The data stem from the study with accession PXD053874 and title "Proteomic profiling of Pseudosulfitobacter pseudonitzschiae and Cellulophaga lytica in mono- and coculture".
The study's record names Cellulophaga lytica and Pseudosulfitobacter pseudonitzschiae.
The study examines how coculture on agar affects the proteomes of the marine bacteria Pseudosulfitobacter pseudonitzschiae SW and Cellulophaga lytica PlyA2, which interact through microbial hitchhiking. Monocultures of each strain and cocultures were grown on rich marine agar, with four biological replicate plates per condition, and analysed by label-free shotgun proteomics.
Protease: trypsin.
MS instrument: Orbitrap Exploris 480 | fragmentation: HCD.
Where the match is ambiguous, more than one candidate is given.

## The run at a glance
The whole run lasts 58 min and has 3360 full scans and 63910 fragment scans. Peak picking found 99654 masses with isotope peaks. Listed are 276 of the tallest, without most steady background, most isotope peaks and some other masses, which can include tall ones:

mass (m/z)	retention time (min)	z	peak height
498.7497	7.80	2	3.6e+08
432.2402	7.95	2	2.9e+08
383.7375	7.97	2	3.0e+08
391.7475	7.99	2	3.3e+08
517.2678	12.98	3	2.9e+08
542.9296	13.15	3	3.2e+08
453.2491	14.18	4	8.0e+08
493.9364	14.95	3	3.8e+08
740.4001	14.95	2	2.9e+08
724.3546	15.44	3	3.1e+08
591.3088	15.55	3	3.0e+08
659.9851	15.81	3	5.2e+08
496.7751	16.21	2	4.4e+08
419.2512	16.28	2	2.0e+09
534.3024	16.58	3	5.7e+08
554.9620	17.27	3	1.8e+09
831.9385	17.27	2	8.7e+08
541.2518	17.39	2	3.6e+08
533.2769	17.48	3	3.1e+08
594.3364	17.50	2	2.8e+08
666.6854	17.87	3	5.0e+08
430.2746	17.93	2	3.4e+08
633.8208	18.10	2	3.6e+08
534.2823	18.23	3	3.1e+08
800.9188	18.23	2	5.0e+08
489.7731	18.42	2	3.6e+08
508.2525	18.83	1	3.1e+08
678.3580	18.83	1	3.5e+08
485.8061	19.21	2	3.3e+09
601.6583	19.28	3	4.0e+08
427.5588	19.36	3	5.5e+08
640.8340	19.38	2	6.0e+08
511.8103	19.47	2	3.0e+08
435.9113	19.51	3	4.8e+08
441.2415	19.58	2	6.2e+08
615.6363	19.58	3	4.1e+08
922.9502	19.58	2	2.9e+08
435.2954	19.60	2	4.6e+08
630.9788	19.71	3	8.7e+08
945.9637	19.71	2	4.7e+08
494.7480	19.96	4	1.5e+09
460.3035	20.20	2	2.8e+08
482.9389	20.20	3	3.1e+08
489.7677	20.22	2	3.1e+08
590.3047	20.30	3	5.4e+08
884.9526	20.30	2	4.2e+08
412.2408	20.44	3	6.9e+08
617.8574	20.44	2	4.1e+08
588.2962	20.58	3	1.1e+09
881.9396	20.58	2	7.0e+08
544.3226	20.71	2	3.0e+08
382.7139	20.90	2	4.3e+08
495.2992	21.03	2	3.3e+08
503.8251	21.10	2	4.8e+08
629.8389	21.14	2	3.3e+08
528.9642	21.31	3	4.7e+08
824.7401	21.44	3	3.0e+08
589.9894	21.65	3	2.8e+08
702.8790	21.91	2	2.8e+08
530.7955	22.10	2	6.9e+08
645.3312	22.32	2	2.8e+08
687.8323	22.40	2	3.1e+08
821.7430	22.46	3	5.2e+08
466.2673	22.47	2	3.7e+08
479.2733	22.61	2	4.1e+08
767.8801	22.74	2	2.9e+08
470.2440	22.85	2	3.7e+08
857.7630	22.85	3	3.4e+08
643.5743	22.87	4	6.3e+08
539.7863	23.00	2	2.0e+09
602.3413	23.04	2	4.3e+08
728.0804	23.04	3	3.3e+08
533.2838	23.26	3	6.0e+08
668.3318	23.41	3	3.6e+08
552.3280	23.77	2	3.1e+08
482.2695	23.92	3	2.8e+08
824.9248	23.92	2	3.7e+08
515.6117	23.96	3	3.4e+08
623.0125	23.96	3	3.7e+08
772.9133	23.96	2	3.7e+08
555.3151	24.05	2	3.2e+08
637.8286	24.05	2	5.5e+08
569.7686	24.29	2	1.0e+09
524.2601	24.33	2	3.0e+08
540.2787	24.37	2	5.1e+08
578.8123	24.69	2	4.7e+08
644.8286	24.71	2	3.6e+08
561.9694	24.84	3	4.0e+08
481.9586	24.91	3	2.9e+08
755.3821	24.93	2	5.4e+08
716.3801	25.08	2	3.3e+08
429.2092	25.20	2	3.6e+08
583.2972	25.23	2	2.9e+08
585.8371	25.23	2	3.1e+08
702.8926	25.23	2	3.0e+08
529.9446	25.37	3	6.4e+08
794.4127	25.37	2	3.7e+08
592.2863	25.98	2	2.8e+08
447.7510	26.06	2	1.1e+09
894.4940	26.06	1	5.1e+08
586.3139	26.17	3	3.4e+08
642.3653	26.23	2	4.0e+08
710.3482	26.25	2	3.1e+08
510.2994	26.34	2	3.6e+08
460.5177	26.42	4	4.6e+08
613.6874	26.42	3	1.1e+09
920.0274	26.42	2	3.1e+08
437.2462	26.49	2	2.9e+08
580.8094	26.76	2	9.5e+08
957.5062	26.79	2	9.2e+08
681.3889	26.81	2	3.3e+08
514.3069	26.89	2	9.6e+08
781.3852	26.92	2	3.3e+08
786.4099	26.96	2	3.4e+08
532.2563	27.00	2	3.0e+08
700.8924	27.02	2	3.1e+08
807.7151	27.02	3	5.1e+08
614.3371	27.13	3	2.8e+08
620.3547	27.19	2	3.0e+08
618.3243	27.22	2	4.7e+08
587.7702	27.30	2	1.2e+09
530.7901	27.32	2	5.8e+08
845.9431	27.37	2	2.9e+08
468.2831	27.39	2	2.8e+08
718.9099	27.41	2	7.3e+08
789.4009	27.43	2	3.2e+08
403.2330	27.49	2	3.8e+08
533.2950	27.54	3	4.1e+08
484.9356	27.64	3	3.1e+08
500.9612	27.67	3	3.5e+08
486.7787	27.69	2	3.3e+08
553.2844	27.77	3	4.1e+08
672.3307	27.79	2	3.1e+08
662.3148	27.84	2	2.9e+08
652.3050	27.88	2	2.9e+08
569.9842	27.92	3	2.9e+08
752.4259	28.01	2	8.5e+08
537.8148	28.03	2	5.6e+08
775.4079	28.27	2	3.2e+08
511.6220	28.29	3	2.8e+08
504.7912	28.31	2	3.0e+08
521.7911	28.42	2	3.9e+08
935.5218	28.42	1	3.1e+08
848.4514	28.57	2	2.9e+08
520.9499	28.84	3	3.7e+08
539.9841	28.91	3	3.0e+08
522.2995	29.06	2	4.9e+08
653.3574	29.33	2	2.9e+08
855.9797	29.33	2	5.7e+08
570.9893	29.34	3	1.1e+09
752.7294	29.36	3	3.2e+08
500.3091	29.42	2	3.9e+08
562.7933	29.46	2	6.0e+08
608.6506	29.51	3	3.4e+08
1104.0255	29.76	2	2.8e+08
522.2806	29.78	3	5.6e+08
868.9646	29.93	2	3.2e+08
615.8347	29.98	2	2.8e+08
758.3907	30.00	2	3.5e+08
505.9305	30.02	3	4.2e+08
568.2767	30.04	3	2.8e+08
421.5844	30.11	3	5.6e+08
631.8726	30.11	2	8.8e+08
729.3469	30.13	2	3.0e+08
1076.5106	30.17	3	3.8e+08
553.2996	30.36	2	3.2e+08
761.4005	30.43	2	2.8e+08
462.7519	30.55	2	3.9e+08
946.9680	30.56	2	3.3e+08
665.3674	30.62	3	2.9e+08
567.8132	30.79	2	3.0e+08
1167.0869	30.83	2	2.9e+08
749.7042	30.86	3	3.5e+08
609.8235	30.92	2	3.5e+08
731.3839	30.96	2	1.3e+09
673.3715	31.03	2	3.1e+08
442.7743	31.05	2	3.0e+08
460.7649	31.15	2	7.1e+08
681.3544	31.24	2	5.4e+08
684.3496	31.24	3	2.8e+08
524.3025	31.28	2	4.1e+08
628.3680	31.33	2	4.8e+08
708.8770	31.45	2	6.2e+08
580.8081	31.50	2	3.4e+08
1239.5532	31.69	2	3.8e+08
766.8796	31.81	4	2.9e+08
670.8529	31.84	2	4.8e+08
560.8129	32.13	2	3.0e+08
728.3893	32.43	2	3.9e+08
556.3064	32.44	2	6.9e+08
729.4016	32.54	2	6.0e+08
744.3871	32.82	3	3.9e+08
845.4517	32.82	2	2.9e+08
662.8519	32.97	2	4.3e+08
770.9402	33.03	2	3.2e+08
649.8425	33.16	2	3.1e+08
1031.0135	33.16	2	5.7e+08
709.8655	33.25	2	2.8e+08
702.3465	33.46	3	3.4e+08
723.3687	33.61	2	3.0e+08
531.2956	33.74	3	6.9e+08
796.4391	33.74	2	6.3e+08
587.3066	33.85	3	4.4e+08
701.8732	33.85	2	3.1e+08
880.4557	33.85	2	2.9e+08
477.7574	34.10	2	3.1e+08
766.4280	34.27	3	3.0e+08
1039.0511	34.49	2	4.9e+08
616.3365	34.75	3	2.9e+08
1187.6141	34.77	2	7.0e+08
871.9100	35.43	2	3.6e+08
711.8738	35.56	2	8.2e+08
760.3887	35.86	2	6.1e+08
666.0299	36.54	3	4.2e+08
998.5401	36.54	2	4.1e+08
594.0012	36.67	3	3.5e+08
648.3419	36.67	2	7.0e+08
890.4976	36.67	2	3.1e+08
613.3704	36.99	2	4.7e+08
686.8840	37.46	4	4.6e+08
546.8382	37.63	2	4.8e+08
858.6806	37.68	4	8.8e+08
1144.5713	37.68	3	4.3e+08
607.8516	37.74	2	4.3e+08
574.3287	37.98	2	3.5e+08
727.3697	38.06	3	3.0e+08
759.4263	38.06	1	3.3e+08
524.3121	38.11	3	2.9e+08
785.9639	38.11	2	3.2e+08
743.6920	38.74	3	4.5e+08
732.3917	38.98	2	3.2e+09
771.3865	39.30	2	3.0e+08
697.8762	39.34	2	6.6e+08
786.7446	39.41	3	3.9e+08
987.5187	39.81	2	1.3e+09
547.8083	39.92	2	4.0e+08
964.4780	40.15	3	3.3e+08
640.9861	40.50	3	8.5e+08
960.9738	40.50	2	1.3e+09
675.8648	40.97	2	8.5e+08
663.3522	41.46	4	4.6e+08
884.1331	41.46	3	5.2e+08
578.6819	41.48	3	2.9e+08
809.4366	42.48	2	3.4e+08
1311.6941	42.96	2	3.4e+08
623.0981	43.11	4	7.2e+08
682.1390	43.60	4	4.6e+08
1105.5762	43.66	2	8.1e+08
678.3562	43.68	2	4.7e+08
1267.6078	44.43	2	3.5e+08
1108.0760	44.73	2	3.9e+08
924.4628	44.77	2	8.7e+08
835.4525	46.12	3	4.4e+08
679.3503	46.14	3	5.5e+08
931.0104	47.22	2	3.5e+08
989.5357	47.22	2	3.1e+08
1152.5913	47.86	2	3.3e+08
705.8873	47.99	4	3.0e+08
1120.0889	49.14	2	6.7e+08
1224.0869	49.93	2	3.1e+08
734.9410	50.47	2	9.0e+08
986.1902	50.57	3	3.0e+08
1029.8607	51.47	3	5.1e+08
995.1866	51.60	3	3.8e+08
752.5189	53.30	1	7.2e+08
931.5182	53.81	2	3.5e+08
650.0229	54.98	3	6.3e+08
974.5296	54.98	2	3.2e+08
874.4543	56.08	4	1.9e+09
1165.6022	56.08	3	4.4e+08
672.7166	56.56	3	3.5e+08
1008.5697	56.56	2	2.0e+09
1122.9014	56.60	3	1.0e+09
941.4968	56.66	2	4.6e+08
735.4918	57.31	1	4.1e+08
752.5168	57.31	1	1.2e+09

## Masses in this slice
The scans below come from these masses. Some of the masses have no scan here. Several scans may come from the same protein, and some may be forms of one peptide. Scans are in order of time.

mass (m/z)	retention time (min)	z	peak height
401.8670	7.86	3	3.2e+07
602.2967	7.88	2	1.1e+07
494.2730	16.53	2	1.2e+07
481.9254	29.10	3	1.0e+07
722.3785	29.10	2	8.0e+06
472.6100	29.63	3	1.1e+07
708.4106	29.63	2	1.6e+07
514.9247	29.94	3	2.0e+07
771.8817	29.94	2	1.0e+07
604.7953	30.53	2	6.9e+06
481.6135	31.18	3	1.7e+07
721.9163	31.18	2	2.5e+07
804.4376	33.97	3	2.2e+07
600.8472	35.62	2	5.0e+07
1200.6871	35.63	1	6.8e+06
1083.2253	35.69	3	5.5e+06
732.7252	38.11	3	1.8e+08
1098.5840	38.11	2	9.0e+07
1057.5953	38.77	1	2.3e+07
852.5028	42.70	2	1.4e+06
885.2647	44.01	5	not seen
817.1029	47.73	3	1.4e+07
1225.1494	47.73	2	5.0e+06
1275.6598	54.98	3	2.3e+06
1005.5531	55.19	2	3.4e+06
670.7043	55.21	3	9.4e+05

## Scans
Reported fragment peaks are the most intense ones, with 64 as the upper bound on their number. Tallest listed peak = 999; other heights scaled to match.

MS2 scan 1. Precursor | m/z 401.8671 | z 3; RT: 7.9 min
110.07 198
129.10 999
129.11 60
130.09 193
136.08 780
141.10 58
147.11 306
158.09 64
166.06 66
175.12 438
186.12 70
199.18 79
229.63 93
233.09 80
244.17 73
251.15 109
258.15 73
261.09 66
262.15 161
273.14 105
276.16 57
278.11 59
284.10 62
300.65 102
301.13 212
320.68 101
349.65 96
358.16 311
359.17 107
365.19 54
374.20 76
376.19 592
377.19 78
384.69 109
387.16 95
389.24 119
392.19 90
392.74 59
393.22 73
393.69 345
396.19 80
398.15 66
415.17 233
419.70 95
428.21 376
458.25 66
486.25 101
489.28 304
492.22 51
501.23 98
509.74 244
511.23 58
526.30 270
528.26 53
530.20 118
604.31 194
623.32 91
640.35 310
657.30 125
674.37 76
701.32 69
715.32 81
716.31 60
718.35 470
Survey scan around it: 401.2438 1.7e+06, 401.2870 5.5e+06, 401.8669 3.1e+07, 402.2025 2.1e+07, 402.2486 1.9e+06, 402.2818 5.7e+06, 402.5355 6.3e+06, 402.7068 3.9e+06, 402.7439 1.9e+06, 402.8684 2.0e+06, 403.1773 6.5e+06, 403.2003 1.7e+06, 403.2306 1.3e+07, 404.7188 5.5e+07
Peptide matches:
1. GKYHNDLNSR (very strong, 99%)
Ions assigned:
136.08,Imm-Y
376.19,y3
718.35,y6
175.12,y1
428.21,y7 2+
358.16,b6 2+
489.28,y4
509.74,y8 2+
415.17,internal YHN
301.13,internal YH
110.07,Imm-H
604.31,y5
262.15,y2
530.20,internal YHND
359.17,y3-NH3
273.14,internal YH-CO
300.65,b5 2+
486.25,b4
349.65,b6-NH3 2+
419.70,y7-NH3 2+
715.32,b6
396.19,p-NH3 3+
186.12,b2
701.32,y6-NH3
458.25,a4
158.09,y1-NH3
129.11,Imm-R

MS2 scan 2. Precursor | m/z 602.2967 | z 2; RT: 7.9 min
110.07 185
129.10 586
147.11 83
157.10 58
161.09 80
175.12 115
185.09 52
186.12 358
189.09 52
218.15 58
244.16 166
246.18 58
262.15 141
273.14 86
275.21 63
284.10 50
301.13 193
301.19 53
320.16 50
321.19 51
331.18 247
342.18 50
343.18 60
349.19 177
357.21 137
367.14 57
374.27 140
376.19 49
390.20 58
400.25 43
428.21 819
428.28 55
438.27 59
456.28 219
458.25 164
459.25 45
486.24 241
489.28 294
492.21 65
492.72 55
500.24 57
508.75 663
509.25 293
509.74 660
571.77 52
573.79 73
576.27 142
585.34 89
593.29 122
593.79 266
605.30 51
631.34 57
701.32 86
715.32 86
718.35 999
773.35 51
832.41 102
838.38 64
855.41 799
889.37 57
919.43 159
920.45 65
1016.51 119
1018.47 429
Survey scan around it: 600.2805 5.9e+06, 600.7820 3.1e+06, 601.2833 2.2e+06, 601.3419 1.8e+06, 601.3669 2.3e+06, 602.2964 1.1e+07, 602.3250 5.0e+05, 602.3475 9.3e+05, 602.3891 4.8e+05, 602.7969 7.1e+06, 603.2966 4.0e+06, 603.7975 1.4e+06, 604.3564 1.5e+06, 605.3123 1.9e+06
Same neutral mass as scan 1, at another charge and at about the same time. Recurring here: scan 1's b6, y1, y2, y3, y4, y6, y7 2+ and y8 2+.
Peptide matches:
1. GKYHNDLNSR (very strong, 99%)
Ions assigned:
718.35,y6
428.21,y7 2+
855.41,y7
509.74,y8 2+
1018.47,y8
186.12,b2
489.28,y4
593.79,p-NH3 2+
331.18,b3-H2O
486.24,b4
301.13,internal YH
110.07,Imm-H
349.19,b3
458.25,a4
262.15,y2
593.29,p-H2O 2+
175.12,y1
701.32,y6-NH3
715.32,b6
273.14,internal YH-CO
573.79,y9 2+
838.38,y7-NH3
367.14,internal HND
321.19,a3
376.19,y3

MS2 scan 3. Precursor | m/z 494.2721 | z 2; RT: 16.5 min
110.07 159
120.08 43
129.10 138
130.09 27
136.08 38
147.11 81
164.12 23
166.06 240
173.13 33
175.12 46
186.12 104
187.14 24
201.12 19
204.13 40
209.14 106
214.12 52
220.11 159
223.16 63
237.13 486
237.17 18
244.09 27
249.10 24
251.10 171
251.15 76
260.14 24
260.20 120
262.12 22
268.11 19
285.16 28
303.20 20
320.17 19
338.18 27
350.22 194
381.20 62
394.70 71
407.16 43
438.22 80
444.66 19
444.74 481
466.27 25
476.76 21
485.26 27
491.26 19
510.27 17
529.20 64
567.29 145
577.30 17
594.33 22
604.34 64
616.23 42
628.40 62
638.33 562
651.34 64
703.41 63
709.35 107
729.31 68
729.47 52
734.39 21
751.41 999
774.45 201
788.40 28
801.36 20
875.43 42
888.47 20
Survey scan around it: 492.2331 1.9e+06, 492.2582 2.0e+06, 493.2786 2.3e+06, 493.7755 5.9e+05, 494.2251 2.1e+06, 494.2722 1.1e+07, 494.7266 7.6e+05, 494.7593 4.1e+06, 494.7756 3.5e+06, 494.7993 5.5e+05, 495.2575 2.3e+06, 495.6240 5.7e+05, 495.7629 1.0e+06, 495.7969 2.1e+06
Peptide matches:
1. VHLAGSFTR (very strong, 99%)
Ions assigned:
751.41,y7
638.33,y6
237.13,b2
444.74,y8 2+
350.22,b3
110.07,Imm-H
567.29,y5
209.14,a2
251.15,internal HL
223.16,internal HL-CO
175.12,y1
120.08,Imm-F
888.47,y8
510.27,y4
Looks chimeric with: DYDQYVGK [z=2] - y1 147.11, y2 204.13, y3 303.20, y4 466.27, y5 594.33, y6 709.35

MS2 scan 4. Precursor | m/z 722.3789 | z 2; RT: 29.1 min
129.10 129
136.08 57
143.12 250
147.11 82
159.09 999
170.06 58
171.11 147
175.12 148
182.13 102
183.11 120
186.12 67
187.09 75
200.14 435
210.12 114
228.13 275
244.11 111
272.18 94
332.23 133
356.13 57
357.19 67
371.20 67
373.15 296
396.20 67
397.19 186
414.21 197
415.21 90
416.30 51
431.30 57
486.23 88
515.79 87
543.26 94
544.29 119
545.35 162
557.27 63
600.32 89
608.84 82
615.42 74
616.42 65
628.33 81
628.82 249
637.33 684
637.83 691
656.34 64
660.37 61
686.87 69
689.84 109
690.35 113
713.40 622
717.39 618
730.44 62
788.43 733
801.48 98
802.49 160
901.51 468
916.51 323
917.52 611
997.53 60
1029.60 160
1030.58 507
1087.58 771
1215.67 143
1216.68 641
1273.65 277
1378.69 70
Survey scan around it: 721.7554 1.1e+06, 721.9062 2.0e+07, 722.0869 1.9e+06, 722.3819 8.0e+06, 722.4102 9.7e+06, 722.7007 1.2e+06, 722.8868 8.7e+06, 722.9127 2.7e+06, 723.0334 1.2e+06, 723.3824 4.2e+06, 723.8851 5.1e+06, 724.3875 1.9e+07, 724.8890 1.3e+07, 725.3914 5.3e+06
Peptide matches:
1. AVWGELAGDELKR (strong, 90%)
Ions assigned:
159.09,Imm-W
1087.58,y10
788.43,y7
637.83,y11 2+ M+1
637.33,y11 2+
717.39,y6
901.51,y8
373.15,internal WGE
1273.65,y11
143.12,a2
628.82,y11-NH3 2+
414.21,b4
545.35,y4
175.12,y1
171.11,b2
544.29,y10 2+
244.11,internal WG
543.26,b5
628.33,y11-H2O 2+
686.87,y12 2+
357.19,b3
396.20,b4-H2O
371.20,internal GELA
656.34,b6
660.37,y5
416.30,y3
Looks chimeric with: QVWIDADLAVGKK [z=2] - y1 147.11, b2 228.13, y3 332.23, y4 431.30, y6 615.42, y7 730.44, y8 801.48, y9 916.51, y10 1029.60, y11 1215.67

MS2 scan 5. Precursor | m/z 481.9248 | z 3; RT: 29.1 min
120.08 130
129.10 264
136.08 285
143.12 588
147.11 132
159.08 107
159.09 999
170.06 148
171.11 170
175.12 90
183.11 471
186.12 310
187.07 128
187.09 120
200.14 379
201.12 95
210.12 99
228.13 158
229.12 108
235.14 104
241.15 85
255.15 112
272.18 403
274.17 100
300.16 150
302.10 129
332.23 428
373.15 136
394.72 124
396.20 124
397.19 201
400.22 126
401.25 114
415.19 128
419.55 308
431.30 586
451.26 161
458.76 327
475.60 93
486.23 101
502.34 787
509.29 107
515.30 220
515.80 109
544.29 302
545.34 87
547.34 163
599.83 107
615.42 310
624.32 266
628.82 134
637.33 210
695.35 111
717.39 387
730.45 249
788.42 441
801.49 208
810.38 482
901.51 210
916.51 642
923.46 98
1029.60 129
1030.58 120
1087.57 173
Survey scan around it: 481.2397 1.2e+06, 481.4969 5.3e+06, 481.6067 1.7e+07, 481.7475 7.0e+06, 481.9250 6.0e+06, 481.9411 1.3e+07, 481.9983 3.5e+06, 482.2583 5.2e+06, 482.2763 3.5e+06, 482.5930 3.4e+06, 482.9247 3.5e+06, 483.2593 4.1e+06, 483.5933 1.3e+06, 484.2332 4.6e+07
The same neutral mass as scan 4, in a different charge state and at about the same time. The peaks in common include scan 4's y1, y4, y6, y7, y8, y10, y10 2+ and y11 2+.
Peptide matches:
1. AVWGELAGDELKR (very strong, 99%)
Ions assigned:
159.09,Imm-W
143.12,a2
788.42,y7
717.39,y6
200.14,y3-NH3 2+
544.29,y10 2+
637.33,y11 2+
901.51,y8
1087.57,y10
171.11,b2
451.26,y8 2+
373.15,internal WGE
628.82,y11-NH3 2+
302.10,internal GDE
396.20,b4-H2O
394.72,y7 2+
175.12,y1
545.34,y4
Looks chimeric with: QVWIDADLAVGKK [z=3] - y1 147.11, b2 228.13, y3 332.23, y4 431.30, y5 502.34, y6 615.42, y7 730.45, y8 801.49, y9 916.51, y10 1029.60

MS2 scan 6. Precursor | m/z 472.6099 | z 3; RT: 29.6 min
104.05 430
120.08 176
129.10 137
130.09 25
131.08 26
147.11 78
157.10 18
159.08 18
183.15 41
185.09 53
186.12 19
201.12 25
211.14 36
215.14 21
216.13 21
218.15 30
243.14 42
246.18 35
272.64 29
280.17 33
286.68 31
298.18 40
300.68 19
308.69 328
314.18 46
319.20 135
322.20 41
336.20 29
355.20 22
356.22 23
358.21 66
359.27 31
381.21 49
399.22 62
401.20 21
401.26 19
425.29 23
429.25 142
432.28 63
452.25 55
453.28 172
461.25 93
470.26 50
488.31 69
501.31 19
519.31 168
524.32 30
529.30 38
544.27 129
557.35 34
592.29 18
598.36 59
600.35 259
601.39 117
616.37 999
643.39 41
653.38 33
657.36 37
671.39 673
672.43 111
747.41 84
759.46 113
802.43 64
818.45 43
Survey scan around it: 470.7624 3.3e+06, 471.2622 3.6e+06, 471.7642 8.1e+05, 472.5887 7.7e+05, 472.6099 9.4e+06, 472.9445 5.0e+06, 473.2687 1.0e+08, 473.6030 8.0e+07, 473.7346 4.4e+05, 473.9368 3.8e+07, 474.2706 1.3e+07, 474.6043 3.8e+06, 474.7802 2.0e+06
Peptide matches:
1. SKNVDLSALEIVK (very strong, 99%)
Ions assigned:
429.25,b4
129.10,y1-H2O
544.27,b5
601.39,y5
759.46,y7
672.43,y6
147.11,y1
488.31,y4
657.36,b6
246.18,y2
359.27,y3
272.64,b5 2+
130.09,y1-NH3
216.13,b2
Looks chimeric with: GGKPIFAMPSITAK [z=3] - y2 218.15, y3 319.20, y4 432.28, b5 453.28, y5 519.31, b6 600.35, y6 616.37, b7 671.39, y7 747.41, b8 802.43, y8 818.45

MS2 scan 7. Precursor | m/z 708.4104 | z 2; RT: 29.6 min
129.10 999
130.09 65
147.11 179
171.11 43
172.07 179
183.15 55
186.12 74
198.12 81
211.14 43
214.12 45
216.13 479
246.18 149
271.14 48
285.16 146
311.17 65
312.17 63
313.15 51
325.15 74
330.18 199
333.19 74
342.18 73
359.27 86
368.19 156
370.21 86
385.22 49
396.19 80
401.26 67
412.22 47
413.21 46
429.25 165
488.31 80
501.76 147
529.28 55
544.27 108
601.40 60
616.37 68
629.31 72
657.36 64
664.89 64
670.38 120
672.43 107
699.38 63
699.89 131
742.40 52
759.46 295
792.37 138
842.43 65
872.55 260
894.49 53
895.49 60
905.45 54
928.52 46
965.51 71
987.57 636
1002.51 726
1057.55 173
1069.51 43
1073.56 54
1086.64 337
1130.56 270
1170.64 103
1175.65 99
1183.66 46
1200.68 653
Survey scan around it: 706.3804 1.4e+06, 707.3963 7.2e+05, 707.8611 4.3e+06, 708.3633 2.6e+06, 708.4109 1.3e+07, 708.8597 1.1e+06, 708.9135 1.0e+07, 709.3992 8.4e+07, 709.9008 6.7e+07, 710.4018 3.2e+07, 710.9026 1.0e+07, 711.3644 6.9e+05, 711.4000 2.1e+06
The same neutral mass as scan 6, in a different charge state and at about the same time. The peaks in common include scan 6's b5, b6, y1, y2, y3, y4, y6 and y7.
Peptide matches:
1. SKNVDLSALEIVK (very strong, 99%)
Ions assigned:
129.10,y1-H2O
1200.68,y11
987.57,y9
216.13,b2
1086.64,y10
759.46,y7
872.55,y8
330.18,b3
147.11,y1
1057.55,b10
429.25,b4
246.18,y2
699.89,p-NH3 2+
544.27,b5
672.43,y6
1170.64,b11
359.27,y3
198.12,b2-H2O
488.31,y4
186.12,internal NV-CO
130.09,y1-NH3
664.89,y12 2+
657.36,b6
312.17,b3-H2O
529.28,b10 2+
313.15,b3-NH3
412.22,b4-NH3
1183.66,y11-NH3
928.52,b9
214.12,internal NV

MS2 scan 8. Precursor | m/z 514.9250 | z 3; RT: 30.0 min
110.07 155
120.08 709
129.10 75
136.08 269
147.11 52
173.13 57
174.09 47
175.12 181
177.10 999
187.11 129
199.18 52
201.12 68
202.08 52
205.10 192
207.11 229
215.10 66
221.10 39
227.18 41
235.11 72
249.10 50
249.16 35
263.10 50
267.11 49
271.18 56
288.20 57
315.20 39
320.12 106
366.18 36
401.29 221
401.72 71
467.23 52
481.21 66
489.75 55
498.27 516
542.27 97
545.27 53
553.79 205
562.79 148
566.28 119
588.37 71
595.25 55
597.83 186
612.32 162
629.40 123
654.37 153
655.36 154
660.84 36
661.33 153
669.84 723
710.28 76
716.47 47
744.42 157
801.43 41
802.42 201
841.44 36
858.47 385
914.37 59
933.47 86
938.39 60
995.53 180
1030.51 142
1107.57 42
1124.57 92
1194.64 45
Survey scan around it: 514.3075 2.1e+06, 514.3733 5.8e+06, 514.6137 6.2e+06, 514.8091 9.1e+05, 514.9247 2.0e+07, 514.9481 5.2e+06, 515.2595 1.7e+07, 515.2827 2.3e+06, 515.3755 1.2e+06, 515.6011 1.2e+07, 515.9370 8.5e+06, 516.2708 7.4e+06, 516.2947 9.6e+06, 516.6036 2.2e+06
Peptide matches:
1. GFDVEHNDIDLIR (very strong, 99%)
Ions assigned:
177.10,a2
669.84,y11 2+
120.08,Imm-F
498.27,y8 2+
858.47,y7
401.29,y3
553.79,y9-H2O 2+
205.10,b2
175.12,y1
995.53,y8
612.32,y10 2+
744.42,y6
110.07,Imm-H
661.33,y11-NH3 2+
562.79,y9 2+
187.11,internal DV-CO
629.40,y5
320.12,b3
1124.57,y9
235.11,internal FD-CO
215.10,internal DV
481.21,internal DVEH
914.37,b8
288.20,y2
271.18,y2-NH3
489.75,y8-NH3 2+
199.18,internal LI-CO
249.10,internal EH-H2O
263.10,internal FD
267.11,internal EH
227.18,internal LI
315.20,y5 2+
660.84,y11-H2O 2+
366.18,internal VEH
841.44,y7-NH3

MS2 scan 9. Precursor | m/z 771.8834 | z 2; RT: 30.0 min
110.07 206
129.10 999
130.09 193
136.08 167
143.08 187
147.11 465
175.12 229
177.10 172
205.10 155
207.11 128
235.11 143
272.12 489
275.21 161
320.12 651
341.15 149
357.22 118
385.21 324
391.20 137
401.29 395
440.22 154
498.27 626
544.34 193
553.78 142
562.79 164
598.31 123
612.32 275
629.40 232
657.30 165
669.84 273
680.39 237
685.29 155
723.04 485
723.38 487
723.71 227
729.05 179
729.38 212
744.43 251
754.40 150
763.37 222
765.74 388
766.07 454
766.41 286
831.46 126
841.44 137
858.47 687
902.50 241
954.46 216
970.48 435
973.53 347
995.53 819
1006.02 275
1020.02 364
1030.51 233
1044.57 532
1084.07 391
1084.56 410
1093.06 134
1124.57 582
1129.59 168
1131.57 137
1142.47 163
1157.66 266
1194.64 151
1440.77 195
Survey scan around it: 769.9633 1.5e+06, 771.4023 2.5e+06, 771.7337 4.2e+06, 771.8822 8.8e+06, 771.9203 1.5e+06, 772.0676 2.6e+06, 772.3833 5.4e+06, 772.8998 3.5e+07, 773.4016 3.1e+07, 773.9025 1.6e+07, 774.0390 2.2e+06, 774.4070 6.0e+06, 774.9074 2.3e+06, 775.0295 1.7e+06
The same neutral mass as scan 8, at another charge and at about the same time. Shared peaks include scan 8's y6, y7, y8, y8 2+, y9, y9 2+, y10 2+ and y11 2+.
Peptide matches:
1. GFDVEHNDIDLIR (very strong, 99%)
Ions assigned:
995.53,y8
858.47,y7
320.12,b3
498.27,y8 2+
1124.57,y9
401.29,y3
612.32,y10 2+
669.84,y11 2+
744.43,y6
629.40,y5
175.12,y1
763.37,p-NH3 2+
110.07,Imm-H
177.10,a2
657.30,a6
562.79,y9 2+
1142.47,b10
685.29,b6
205.10,b2
553.78,y9-H2O 2+
841.44,y7-NH3

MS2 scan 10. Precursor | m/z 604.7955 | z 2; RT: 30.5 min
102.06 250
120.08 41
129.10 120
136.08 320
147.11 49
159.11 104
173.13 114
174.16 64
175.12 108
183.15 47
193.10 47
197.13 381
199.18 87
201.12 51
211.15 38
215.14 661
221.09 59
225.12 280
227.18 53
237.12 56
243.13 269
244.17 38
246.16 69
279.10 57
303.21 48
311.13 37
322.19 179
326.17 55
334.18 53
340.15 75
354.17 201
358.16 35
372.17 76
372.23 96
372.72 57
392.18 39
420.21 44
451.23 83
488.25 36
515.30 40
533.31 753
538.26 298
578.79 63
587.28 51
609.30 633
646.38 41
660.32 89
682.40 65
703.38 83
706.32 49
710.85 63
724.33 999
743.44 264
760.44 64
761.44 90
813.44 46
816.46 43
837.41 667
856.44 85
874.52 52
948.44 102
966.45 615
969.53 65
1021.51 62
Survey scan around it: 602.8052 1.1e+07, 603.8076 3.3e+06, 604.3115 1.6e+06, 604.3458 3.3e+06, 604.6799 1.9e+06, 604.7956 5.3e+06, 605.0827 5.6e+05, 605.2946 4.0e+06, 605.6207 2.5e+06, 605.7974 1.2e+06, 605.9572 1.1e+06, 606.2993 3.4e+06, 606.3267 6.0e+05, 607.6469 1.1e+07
Peptide matches:
1. ELELDASEFR (very strong, 99%)
Ions assigned:
724.33,y6
837.41,y7
215.14,a2
609.30,y5
966.45,y8
538.26,y4
225.12,b2-H2O
243.13,b2
102.06,a1
354.17,b3-H2O
322.19,y2
175.12,y1
948.44,y8-H2O
451.23,y3
340.15,internal ELD-H2O
706.32,y6-H2O
120.08,Imm-F
358.16,internal ELD

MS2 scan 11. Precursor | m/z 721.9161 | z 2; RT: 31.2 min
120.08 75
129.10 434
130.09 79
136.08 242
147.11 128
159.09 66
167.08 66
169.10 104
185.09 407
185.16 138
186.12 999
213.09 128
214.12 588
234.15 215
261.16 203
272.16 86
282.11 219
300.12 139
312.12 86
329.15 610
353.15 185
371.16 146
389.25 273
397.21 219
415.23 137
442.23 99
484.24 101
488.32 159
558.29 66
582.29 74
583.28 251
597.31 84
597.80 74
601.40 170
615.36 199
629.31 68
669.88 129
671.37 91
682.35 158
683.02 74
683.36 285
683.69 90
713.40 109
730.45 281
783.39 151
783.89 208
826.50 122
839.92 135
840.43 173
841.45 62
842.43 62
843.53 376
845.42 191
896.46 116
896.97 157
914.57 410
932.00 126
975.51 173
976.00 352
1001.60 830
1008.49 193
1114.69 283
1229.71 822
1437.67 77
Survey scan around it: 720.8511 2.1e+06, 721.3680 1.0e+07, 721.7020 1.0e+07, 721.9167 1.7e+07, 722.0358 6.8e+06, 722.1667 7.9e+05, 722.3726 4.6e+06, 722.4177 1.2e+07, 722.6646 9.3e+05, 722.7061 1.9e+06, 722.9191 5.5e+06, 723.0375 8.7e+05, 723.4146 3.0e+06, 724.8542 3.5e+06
Peptide matches:
1. NVDLSALEIVKGGK (very strong, 99%)
Ions assigned:
186.12,a2
1001.60,y10
1229.71,y12
329.15,b3
214.12,b2
129.10,y1-H2O
914.57,y9
843.53,y8
1114.69,y11
730.45,y7
389.25,y4
261.16,y3
615.36,y12 2+
601.40,y6
488.32,y5
147.11,y1
826.50,y8-NH3
713.40,p-NH3 2+
442.23,b4
312.12,b3-NH3
272.16,internal LSA
130.09,y1-NH3
582.29,b6-H2O
842.43,b8

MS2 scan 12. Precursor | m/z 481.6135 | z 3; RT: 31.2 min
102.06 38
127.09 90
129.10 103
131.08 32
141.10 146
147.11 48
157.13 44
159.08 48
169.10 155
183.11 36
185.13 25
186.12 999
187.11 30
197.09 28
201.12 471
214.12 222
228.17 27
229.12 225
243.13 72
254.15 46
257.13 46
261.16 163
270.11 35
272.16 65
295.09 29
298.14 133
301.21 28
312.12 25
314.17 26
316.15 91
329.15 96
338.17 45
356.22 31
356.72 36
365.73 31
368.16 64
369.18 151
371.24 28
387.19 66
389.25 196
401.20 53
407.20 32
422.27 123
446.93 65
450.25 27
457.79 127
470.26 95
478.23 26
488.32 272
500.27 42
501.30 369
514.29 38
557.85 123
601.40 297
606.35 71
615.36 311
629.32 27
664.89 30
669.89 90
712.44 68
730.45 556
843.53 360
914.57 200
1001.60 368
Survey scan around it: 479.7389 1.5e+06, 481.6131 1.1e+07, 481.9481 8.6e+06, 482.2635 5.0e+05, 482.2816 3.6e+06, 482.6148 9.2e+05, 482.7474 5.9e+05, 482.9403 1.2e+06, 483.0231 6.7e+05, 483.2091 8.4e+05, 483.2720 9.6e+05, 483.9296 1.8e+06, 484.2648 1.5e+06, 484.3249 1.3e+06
The same neutral mass as scan 11, in a different charge state and at about the same time. Recurring here: scan 11's y4, y5, y6, y7, y8, y9, y10 and y12 2+.
Peptide matches:
1. NVDLSALEIVKGGK (very strong, 99%)
Ions assigned:
186.12,a2
730.45,y7
201.12,internal LS
501.30,y10 2+
1001.60,y10
843.53,y8
615.36,y12 2+
601.40,y6
488.32,y5
229.12,internal DL
214.12,b2
914.57,y9
389.25,y4
261.16,y3
298.14,internal DLS-H2O
457.79,y9 2+
422.27,y8 2+
557.85,y11 2+
129.10,y1-H2O
329.15,b3
316.15,internal DLS
243.13,internal LE
606.35,y12-H2O 2+
712.44,y7-H2O
387.19,internal DLSA
272.16,internal LSA
401.20,internal SALE
159.08,internal SA
147.11,y1
254.15,internal LSA-H2O
157.13,internal AL-CO
102.06,Imm-E
356.72,y7-H2O 2+
183.11,internal LS-H2O
131.08,y3 2+
356.22,internal LEI
365.73,y7 2+
187.11,y2-NH3
664.89,y13 2+
301.21,y6 2+
197.09,b2-NH3
371.24,y4-H2O
228.17,internal VK
314.17,internal ALE
185.13,internal AL
312.12,b3-NH3

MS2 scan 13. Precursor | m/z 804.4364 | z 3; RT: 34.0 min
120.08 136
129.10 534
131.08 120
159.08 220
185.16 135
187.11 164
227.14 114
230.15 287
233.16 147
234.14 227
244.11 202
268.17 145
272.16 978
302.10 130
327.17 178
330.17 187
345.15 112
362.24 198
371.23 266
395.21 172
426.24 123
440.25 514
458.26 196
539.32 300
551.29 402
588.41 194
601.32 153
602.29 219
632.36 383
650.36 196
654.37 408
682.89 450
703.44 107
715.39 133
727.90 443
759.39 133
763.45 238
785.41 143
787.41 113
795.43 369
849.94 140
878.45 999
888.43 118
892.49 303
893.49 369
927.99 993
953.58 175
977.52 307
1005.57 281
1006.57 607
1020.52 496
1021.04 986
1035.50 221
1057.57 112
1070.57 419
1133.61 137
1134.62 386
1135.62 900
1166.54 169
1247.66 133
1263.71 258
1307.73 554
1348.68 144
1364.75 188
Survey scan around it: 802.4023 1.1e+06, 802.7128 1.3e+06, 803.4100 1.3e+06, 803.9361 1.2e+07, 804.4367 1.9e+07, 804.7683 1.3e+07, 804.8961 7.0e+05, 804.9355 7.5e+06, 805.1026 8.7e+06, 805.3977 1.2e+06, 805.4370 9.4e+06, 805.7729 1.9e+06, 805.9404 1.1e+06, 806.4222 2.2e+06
Peptide matches:
1. SAIVSVVGEDFPQEHLDLLKSK (very strong, 99%)
Ions assigned:
878.45,y15 2+
927.99,y16 2+
1021.04,y18 2+
272.16,b3
1307.73,y11
129.10,y1-H2O
440.25,b5-H2O
727.90,y12 2+
1070.57,y19 2+
654.37,y11 2+
977.52,y17 2+
539.32,b6-H2O
371.23,b4
234.14,y2
159.08,b2
362.24,y3
458.26,b5
588.41,y5
953.58,y8
187.11,internal VS
785.41,y13 2+
849.94,y14 2+
120.08,Imm-F
302.10,internal GED
131.08,a2
703.44,y6

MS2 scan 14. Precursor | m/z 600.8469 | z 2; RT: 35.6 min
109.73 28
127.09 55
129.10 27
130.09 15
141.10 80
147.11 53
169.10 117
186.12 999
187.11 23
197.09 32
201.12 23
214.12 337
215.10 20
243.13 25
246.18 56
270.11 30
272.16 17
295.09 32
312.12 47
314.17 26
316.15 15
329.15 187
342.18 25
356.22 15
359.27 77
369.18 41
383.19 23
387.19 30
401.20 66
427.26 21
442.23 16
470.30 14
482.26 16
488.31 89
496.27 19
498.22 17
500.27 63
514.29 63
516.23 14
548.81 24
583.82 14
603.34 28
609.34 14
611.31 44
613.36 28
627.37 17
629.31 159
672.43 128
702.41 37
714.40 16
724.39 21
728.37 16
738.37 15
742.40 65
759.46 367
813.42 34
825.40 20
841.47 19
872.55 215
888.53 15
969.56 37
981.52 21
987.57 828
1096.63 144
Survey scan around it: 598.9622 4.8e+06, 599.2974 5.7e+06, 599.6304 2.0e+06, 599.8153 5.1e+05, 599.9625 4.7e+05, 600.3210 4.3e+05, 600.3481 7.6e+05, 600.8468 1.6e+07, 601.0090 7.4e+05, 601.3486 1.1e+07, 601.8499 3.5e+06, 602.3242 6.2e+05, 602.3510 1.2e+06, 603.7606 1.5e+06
Against scan 7, the neutral mass is about 215.13 Da lighter. Recurring here: that scan's y1, y2, y3, y4, y6, y7, y8 and y9. Shifted by that mass: scan 7's b4 to 214.12 (b2 here), b5 to 329.15 (b3 here), b6 to 442.23 (b4 here).
Peptide matches:
1. NVDLSALEIVK (very strong, 99%)
Ions assigned:
186.12,a2
987.57,y9
759.46,y7
214.12,b2
872.55,y8
329.15,b3
672.43,y6
488.31,y4
359.27,y3
401.20,internal SALE
246.18,y2
147.11,y1
312.12,b3-NH3
969.56,y9-H2O
197.09,b2-NH3
387.19,internal DLSA
129.10,y1-H2O
314.17,internal ALE
243.13,internal LE
201.12,internal LS
187.11,internal VD-CO
427.26,internal ALEI
825.40,b8-NH3
215.10,internal VD
272.16,internal LSA
442.23,b4
316.15,internal DLS
356.22,internal LEI
130.09,y1-NH3
470.30,y4-H2O

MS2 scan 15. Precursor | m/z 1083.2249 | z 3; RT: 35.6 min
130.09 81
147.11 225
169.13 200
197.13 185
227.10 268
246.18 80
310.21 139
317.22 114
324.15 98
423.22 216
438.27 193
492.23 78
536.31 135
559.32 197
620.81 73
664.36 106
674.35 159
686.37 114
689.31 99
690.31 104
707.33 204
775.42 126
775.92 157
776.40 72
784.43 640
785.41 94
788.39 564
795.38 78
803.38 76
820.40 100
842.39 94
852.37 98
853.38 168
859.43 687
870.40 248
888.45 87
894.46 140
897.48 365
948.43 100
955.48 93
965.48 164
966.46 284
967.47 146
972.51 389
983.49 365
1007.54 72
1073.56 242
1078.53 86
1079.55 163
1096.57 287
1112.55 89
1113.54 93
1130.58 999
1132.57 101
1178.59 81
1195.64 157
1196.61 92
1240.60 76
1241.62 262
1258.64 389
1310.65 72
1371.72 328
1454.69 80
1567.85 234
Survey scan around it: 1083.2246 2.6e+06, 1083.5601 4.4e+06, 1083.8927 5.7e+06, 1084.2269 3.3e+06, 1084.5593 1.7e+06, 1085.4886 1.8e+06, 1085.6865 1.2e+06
Peptide matches: unassigned

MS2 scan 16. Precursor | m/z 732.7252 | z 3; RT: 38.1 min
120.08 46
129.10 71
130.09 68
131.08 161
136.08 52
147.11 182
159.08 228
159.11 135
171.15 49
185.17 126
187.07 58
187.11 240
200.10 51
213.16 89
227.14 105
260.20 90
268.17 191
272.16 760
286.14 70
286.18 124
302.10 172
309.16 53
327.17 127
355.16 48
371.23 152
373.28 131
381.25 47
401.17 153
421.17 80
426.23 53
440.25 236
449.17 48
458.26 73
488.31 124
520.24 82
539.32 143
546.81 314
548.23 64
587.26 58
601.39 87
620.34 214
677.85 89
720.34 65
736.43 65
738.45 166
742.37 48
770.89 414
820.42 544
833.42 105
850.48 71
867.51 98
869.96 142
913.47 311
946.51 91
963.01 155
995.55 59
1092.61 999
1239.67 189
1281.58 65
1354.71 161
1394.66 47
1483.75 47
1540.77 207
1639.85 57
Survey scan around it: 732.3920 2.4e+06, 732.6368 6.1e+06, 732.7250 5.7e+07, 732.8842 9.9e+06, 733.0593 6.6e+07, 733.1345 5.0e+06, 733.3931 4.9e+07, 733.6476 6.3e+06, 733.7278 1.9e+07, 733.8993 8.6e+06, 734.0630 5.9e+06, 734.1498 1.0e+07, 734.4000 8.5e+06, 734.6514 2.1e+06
Relative to scan 13, this peptide measures about 215.13 Da lighter. Recurring here: that scan's b2, b3, b4 and b5. Shifted by that mass: that scan's y3 to 147.11 (y1 here), y5 to 373.28 (y3 here), y6 to 488.31 (y4 here), y8 to 738.45 (y6 here), y11 to 1092.61 (y9 here).
Peptide matches:
1. SAIVSVVGEDFPQEHLDLLK (very strong, 99%)
Ions assigned:
1092.61,y9
272.16,b3
820.42,y14 2+
770.89,y13 2+
546.81,y9 2+
913.47,y16 2+
187.11,internal VS
440.25,b5-H2O
159.08,b2
620.34,y10 2+
1540.77,y13
268.17,internal VSV-H2O
1239.67,y10
147.11,y1
302.10,internal GED
738.45,y6
131.08,a2
1354.71,y11
963.01,y17 2+
401.17,internal VGED
371.23,b4
539.32,b6-H2O
869.96,y15 2+
159.11,internal VS-CO
373.28,y3
185.17,internal IV-CO
286.18,internal VSV
488.31,y4
260.20,y2
677.85,y11 2+
213.16,internal IV
601.39,y5
458.26,b5
129.10,y1-H2O
286.14,internal VGE
130.09,y1-NH3
720.34,internal PQEHLD
995.55,y8
187.07,internal GE
1639.85,y14
355.16,internal PQE
449.17,internal GEDF
742.37,y12 2+
1483.75,y12
120.08,Imm-F

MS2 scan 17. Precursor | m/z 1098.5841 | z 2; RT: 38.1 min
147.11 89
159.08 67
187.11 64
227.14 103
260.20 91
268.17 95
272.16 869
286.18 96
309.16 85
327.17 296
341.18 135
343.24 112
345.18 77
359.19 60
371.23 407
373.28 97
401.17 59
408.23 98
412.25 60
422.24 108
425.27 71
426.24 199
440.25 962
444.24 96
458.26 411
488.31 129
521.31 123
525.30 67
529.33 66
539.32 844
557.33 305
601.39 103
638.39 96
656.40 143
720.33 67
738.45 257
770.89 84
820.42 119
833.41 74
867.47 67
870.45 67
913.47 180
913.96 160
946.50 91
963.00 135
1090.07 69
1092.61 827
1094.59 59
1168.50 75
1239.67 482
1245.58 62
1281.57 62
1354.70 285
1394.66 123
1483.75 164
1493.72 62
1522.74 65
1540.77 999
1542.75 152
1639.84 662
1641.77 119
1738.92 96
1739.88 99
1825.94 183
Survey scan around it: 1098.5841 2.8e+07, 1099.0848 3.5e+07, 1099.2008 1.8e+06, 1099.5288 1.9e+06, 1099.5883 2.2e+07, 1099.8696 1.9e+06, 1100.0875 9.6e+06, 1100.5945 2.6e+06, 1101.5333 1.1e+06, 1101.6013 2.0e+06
Same neutral mass as scan 16, in a different charge state and at about the same time. Shared peaks include that scan's y10, y11, y12, y13, y14, y14 2+, y16 2+ and y17 2+.
Peptide matches:
1. SAIVSVVGEDFPQEHLDLLK (very strong, 99%)
Ions assigned:
1540.77,y13
440.25,b5-H2O
272.16,b3
539.32,b6-H2O
1092.61,y9
1639.84,y14
1239.67,y10
458.26,b5
371.23,b4
557.33,b6
1354.70,y11
738.45,y6
1825.94,y16
913.47,y16 2+
1483.75,y12
656.40,b7
963.00,y17 2+
488.31,y4
820.42,y14 2+
343.24,a4
601.39,y5
373.28,y3
638.39,b7-H2O
286.18,internal VSV
268.17,internal VSV-H2O
260.20,y2
147.11,y1
1090.07,p-NH3 2+
720.33,internal PQEHLD
159.08,b2
529.33,a6
187.11,internal VS
401.17,internal VGED

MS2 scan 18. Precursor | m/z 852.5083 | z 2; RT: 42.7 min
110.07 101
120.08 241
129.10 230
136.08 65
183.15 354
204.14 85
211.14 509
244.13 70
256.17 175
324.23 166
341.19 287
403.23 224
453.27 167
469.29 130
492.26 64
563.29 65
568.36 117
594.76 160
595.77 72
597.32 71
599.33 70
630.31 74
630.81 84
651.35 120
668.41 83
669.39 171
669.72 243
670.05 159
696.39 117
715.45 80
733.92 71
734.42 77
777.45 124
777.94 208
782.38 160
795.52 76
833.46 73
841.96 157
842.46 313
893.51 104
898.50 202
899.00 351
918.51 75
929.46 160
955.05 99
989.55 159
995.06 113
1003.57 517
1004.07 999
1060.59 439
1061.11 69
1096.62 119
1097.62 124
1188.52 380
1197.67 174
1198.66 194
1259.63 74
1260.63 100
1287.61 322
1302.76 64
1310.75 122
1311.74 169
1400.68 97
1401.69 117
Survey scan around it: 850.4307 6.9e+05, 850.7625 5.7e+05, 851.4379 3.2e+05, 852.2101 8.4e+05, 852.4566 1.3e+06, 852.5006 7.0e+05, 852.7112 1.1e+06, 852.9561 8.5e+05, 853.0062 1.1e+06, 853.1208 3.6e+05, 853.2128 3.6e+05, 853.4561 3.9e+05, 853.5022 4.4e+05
Peptide matches: unknown
A peptide near this m/z would explain some peaks: LGIHTEMFSDGVLPLIESGVITGEDKVVKHGK [z=4] - y2 204.14, y3 341.19, y4 469.29, y5 568.36, y7 795.52, b8 929.46, y11 1197.67, b12 1287.61, y12 1310.75

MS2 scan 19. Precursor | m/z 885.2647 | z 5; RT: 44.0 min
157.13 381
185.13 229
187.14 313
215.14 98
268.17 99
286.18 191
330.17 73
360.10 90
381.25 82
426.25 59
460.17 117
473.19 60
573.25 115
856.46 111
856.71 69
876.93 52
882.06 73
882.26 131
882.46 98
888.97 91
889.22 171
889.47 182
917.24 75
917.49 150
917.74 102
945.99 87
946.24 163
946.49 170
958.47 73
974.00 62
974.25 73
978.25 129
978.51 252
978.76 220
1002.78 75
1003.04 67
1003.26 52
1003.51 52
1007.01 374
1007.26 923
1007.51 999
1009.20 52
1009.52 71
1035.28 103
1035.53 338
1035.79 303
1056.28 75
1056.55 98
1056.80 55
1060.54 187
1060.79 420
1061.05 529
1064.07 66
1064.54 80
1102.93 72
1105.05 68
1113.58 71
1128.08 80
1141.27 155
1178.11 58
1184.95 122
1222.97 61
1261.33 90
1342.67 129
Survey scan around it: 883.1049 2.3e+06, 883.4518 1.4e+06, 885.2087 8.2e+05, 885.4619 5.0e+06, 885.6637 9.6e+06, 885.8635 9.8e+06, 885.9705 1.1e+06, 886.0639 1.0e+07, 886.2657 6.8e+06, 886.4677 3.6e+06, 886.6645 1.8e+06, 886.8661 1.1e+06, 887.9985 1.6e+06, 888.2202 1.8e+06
Peptide matches: none found

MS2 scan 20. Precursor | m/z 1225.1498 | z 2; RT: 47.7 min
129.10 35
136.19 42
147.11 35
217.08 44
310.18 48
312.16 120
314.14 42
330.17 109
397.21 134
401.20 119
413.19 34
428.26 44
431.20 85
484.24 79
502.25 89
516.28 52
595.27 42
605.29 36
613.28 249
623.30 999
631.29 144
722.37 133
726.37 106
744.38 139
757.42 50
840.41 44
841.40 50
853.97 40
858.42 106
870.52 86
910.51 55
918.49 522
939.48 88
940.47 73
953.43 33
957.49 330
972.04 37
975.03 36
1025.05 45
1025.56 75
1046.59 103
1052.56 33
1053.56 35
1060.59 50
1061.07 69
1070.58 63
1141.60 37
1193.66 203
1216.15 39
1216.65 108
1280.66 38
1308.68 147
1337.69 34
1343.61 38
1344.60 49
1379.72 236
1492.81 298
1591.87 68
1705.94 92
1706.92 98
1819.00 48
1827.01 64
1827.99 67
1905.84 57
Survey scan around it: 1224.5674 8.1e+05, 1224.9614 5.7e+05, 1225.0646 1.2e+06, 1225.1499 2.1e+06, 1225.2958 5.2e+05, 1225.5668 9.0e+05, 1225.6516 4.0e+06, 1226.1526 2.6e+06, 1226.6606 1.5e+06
Peptide matches:
1. DTLATELNVLADFKPVVPESYK (very strong, 99%)
Ions assigned:
623.30,y5
918.49,y8
957.49,b9
1492.81,y13
613.28,b6-H2O
1379.72,y12
1193.66,y10
1308.68,y11
631.29,b6
744.38,b7
397.21,y3
722.37,y6
312.16,b3-H2O
401.20,b4
330.17,b3
1216.65,p-NH3 2+
858.42,b8
726.37,b7-H2O
1046.59,y9
502.25,b5
939.48,b9-H2O
484.24,b5-H2O
1025.56,y18 2+ M+1
940.47,b9-NH3
1591.87,y14
1827.01,b17
1070.58,b10
841.40,b8-NH3
1819.00,y16
310.18,y2
1025.05,y18 2+
217.08,b2
840.41,b8-H2O
314.14,internal PES
1216.15,p-H2O 2+
1141.60,b11
605.29,y5-H2O
129.10,y1-H2O
1053.56,b10-H2O M+1
147.11,y1
1052.56,b10-H2O

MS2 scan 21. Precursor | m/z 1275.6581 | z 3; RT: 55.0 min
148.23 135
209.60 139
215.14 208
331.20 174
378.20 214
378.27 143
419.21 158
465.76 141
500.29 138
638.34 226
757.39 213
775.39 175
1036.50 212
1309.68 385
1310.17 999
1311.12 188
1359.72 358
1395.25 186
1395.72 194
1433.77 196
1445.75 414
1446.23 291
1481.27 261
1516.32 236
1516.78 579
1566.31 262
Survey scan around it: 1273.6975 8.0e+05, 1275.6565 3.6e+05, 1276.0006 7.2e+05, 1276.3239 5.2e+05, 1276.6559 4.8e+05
Peptide matches: no reliable match

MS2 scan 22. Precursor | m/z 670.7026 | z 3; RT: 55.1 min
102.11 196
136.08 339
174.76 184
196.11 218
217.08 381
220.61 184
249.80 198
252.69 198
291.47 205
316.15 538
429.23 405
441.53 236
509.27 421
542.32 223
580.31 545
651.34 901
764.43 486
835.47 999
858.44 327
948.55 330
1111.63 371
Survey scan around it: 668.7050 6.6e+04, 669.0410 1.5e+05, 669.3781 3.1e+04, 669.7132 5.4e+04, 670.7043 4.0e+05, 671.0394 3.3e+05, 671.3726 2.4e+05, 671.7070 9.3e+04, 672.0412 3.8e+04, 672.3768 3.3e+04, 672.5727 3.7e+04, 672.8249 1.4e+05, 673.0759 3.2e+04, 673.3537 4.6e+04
Peptide matches:
1. TDVILGGAATYIALAASQFK (very strong, 99%)
Ions assigned:
835.47,y8
651.34,y6
580.31,y5
316.15,b3
764.43,y7
509.27,y4
429.23,b4
217.08,b2
1111.63,y10
136.08,Imm-Y
948.55,y9
542.32,b5

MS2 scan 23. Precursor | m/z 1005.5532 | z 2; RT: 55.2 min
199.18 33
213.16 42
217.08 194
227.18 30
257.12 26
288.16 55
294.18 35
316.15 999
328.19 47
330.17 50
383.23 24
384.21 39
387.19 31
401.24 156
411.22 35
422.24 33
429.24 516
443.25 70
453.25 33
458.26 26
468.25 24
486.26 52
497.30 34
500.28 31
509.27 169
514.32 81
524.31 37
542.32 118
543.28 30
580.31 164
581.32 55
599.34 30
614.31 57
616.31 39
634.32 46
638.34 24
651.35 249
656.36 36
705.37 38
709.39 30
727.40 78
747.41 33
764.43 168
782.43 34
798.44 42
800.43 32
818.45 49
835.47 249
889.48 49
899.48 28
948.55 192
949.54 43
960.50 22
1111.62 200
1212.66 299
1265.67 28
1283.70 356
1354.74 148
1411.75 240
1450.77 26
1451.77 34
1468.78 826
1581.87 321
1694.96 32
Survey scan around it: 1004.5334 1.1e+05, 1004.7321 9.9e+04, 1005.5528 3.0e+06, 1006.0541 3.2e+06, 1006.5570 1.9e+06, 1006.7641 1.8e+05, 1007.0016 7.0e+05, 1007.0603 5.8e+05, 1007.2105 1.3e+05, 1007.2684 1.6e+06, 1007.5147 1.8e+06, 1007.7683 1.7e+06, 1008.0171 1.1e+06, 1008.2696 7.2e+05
The same neutral mass as scan 22, in a different charge state and at about the same time. Recurring here: scan 22's b5, y4, y5, y6, y7, y8, y9 and y10.
Peptide matches:
1. TDVILGGAATYIALAASQFK (very strong, 99%)
Ions assigned:
316.15,b3
1468.78,y15
429.24,b4
1283.70,y12
1581.87,y16
1212.66,y11
651.35,y6
835.47,y8
1411.75,y14
1111.62,y10
217.08,b2
948.55,y9
509.27,y4
764.43,y7
580.31,y5
401.24,a4
1354.74,y13
542.32,b5
514.32,a5
727.40,b8
288.16,a3
818.45,y8-NH3
328.19,internal DVI
634.32,y6-NH3
798.44,b9
213.16,internal VI
524.31,b5-H2O
656.36,b7
411.22,b4-H2O
294.18,y2
1451.77,y15-H2O M+1
782.43,y16-H2O 2+
747.41,y7-NH3
199.18,internal IL-CO
422.24,y3
1694.96,y17
227.18,internal IL
709.39,b8-H2O
599.34,b6
899.48,b10
257.12,internal GGAA
1450.77,y15-H2O

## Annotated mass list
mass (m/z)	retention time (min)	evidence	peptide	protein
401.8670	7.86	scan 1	GKYHNDLNSR	PfkB domain protein (F0RGP8)
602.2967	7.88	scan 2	GKYHNDLNSR	PfkB domain protein (F0RGP8)
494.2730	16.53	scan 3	VHLAGSFTR	TIGR02453 family protein (F0RC96)
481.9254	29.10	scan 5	AVWGELAGDELKR	TIGR02453 family protein (F0RC96)
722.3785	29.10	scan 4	AVWGELAGDELKR	TIGR02453 family protein (F0RC96)
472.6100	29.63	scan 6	SKNVDLSALEIVK	PfkB domain protein (F0RGP8)
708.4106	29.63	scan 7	SKNVDLSALEIVK	PfkB domain protein (F0RGP8)
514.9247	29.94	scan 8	GFDVEHNDIDLIR	TIGR02453 family protein (F0RC96)
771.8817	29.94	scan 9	GFDVEHNDIDLIR	TIGR02453 family protein (F0RC96)
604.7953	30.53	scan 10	ELELDASEFR	TIGR02453 family protein (F0RC96)
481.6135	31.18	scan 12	NVDLSALEIVKGGK	PfkB domain protein (F0RGP8)
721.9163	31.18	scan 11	NVDLSALEIVKGGK	PfkB domain protein (F0RGP8)
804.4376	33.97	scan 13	SAIVSVVGEDFPQEHLDLLKSK	PfkB domain protein (F0RGP8)
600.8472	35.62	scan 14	NVDLSALEIVK	PfkB domain protein (F0RGP8)
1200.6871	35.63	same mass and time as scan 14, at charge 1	NVDLSALEIVK	PfkB domain protein (F0RGP8)
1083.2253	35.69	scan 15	not assigned	-
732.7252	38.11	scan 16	SAIVSVVGEDFPQEHLDLLK	PfkB domain protein (F0RGP8)
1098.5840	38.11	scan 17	SAIVSVVGEDFPQEHLDLLK	PfkB domain protein (F0RGP8)
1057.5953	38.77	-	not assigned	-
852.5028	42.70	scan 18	not assigned	-
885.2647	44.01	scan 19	not assigned	-
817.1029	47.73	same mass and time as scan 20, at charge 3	DTLATELNVLADFKPVVPESYK	PfkB domain protein (F0RGP8)
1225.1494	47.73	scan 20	DTLATELNVLADFKPVVPESYK	PfkB domain protein (F0RGP8)
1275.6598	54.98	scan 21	not assigned	-
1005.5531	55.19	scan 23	TDVILGGAATYIALAASQFK	PfkB domain protein (F0RGP8)
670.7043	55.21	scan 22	TDVILGGAATYIALAASQFK	PfkB domain protein (F0RGP8)

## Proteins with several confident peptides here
- Scans 1, 2, 6, 7, 11, 12, 13, 14, 16, 17, 20, 22 and 23: 8 peptides of PfkB domain protein (Celly_1249, F0RGP8). These scans cover residues 22-41, 44-79 and 85-116 of its 308 residues.
- Scans 3, 4, 5, 8, 9 and 10: 4 peptides of TIGR02453 family protein (Celly_2943, F0RC96). These scans cover residues 80-88, 126-135, 145-157 and 161-173 of its 226 residues.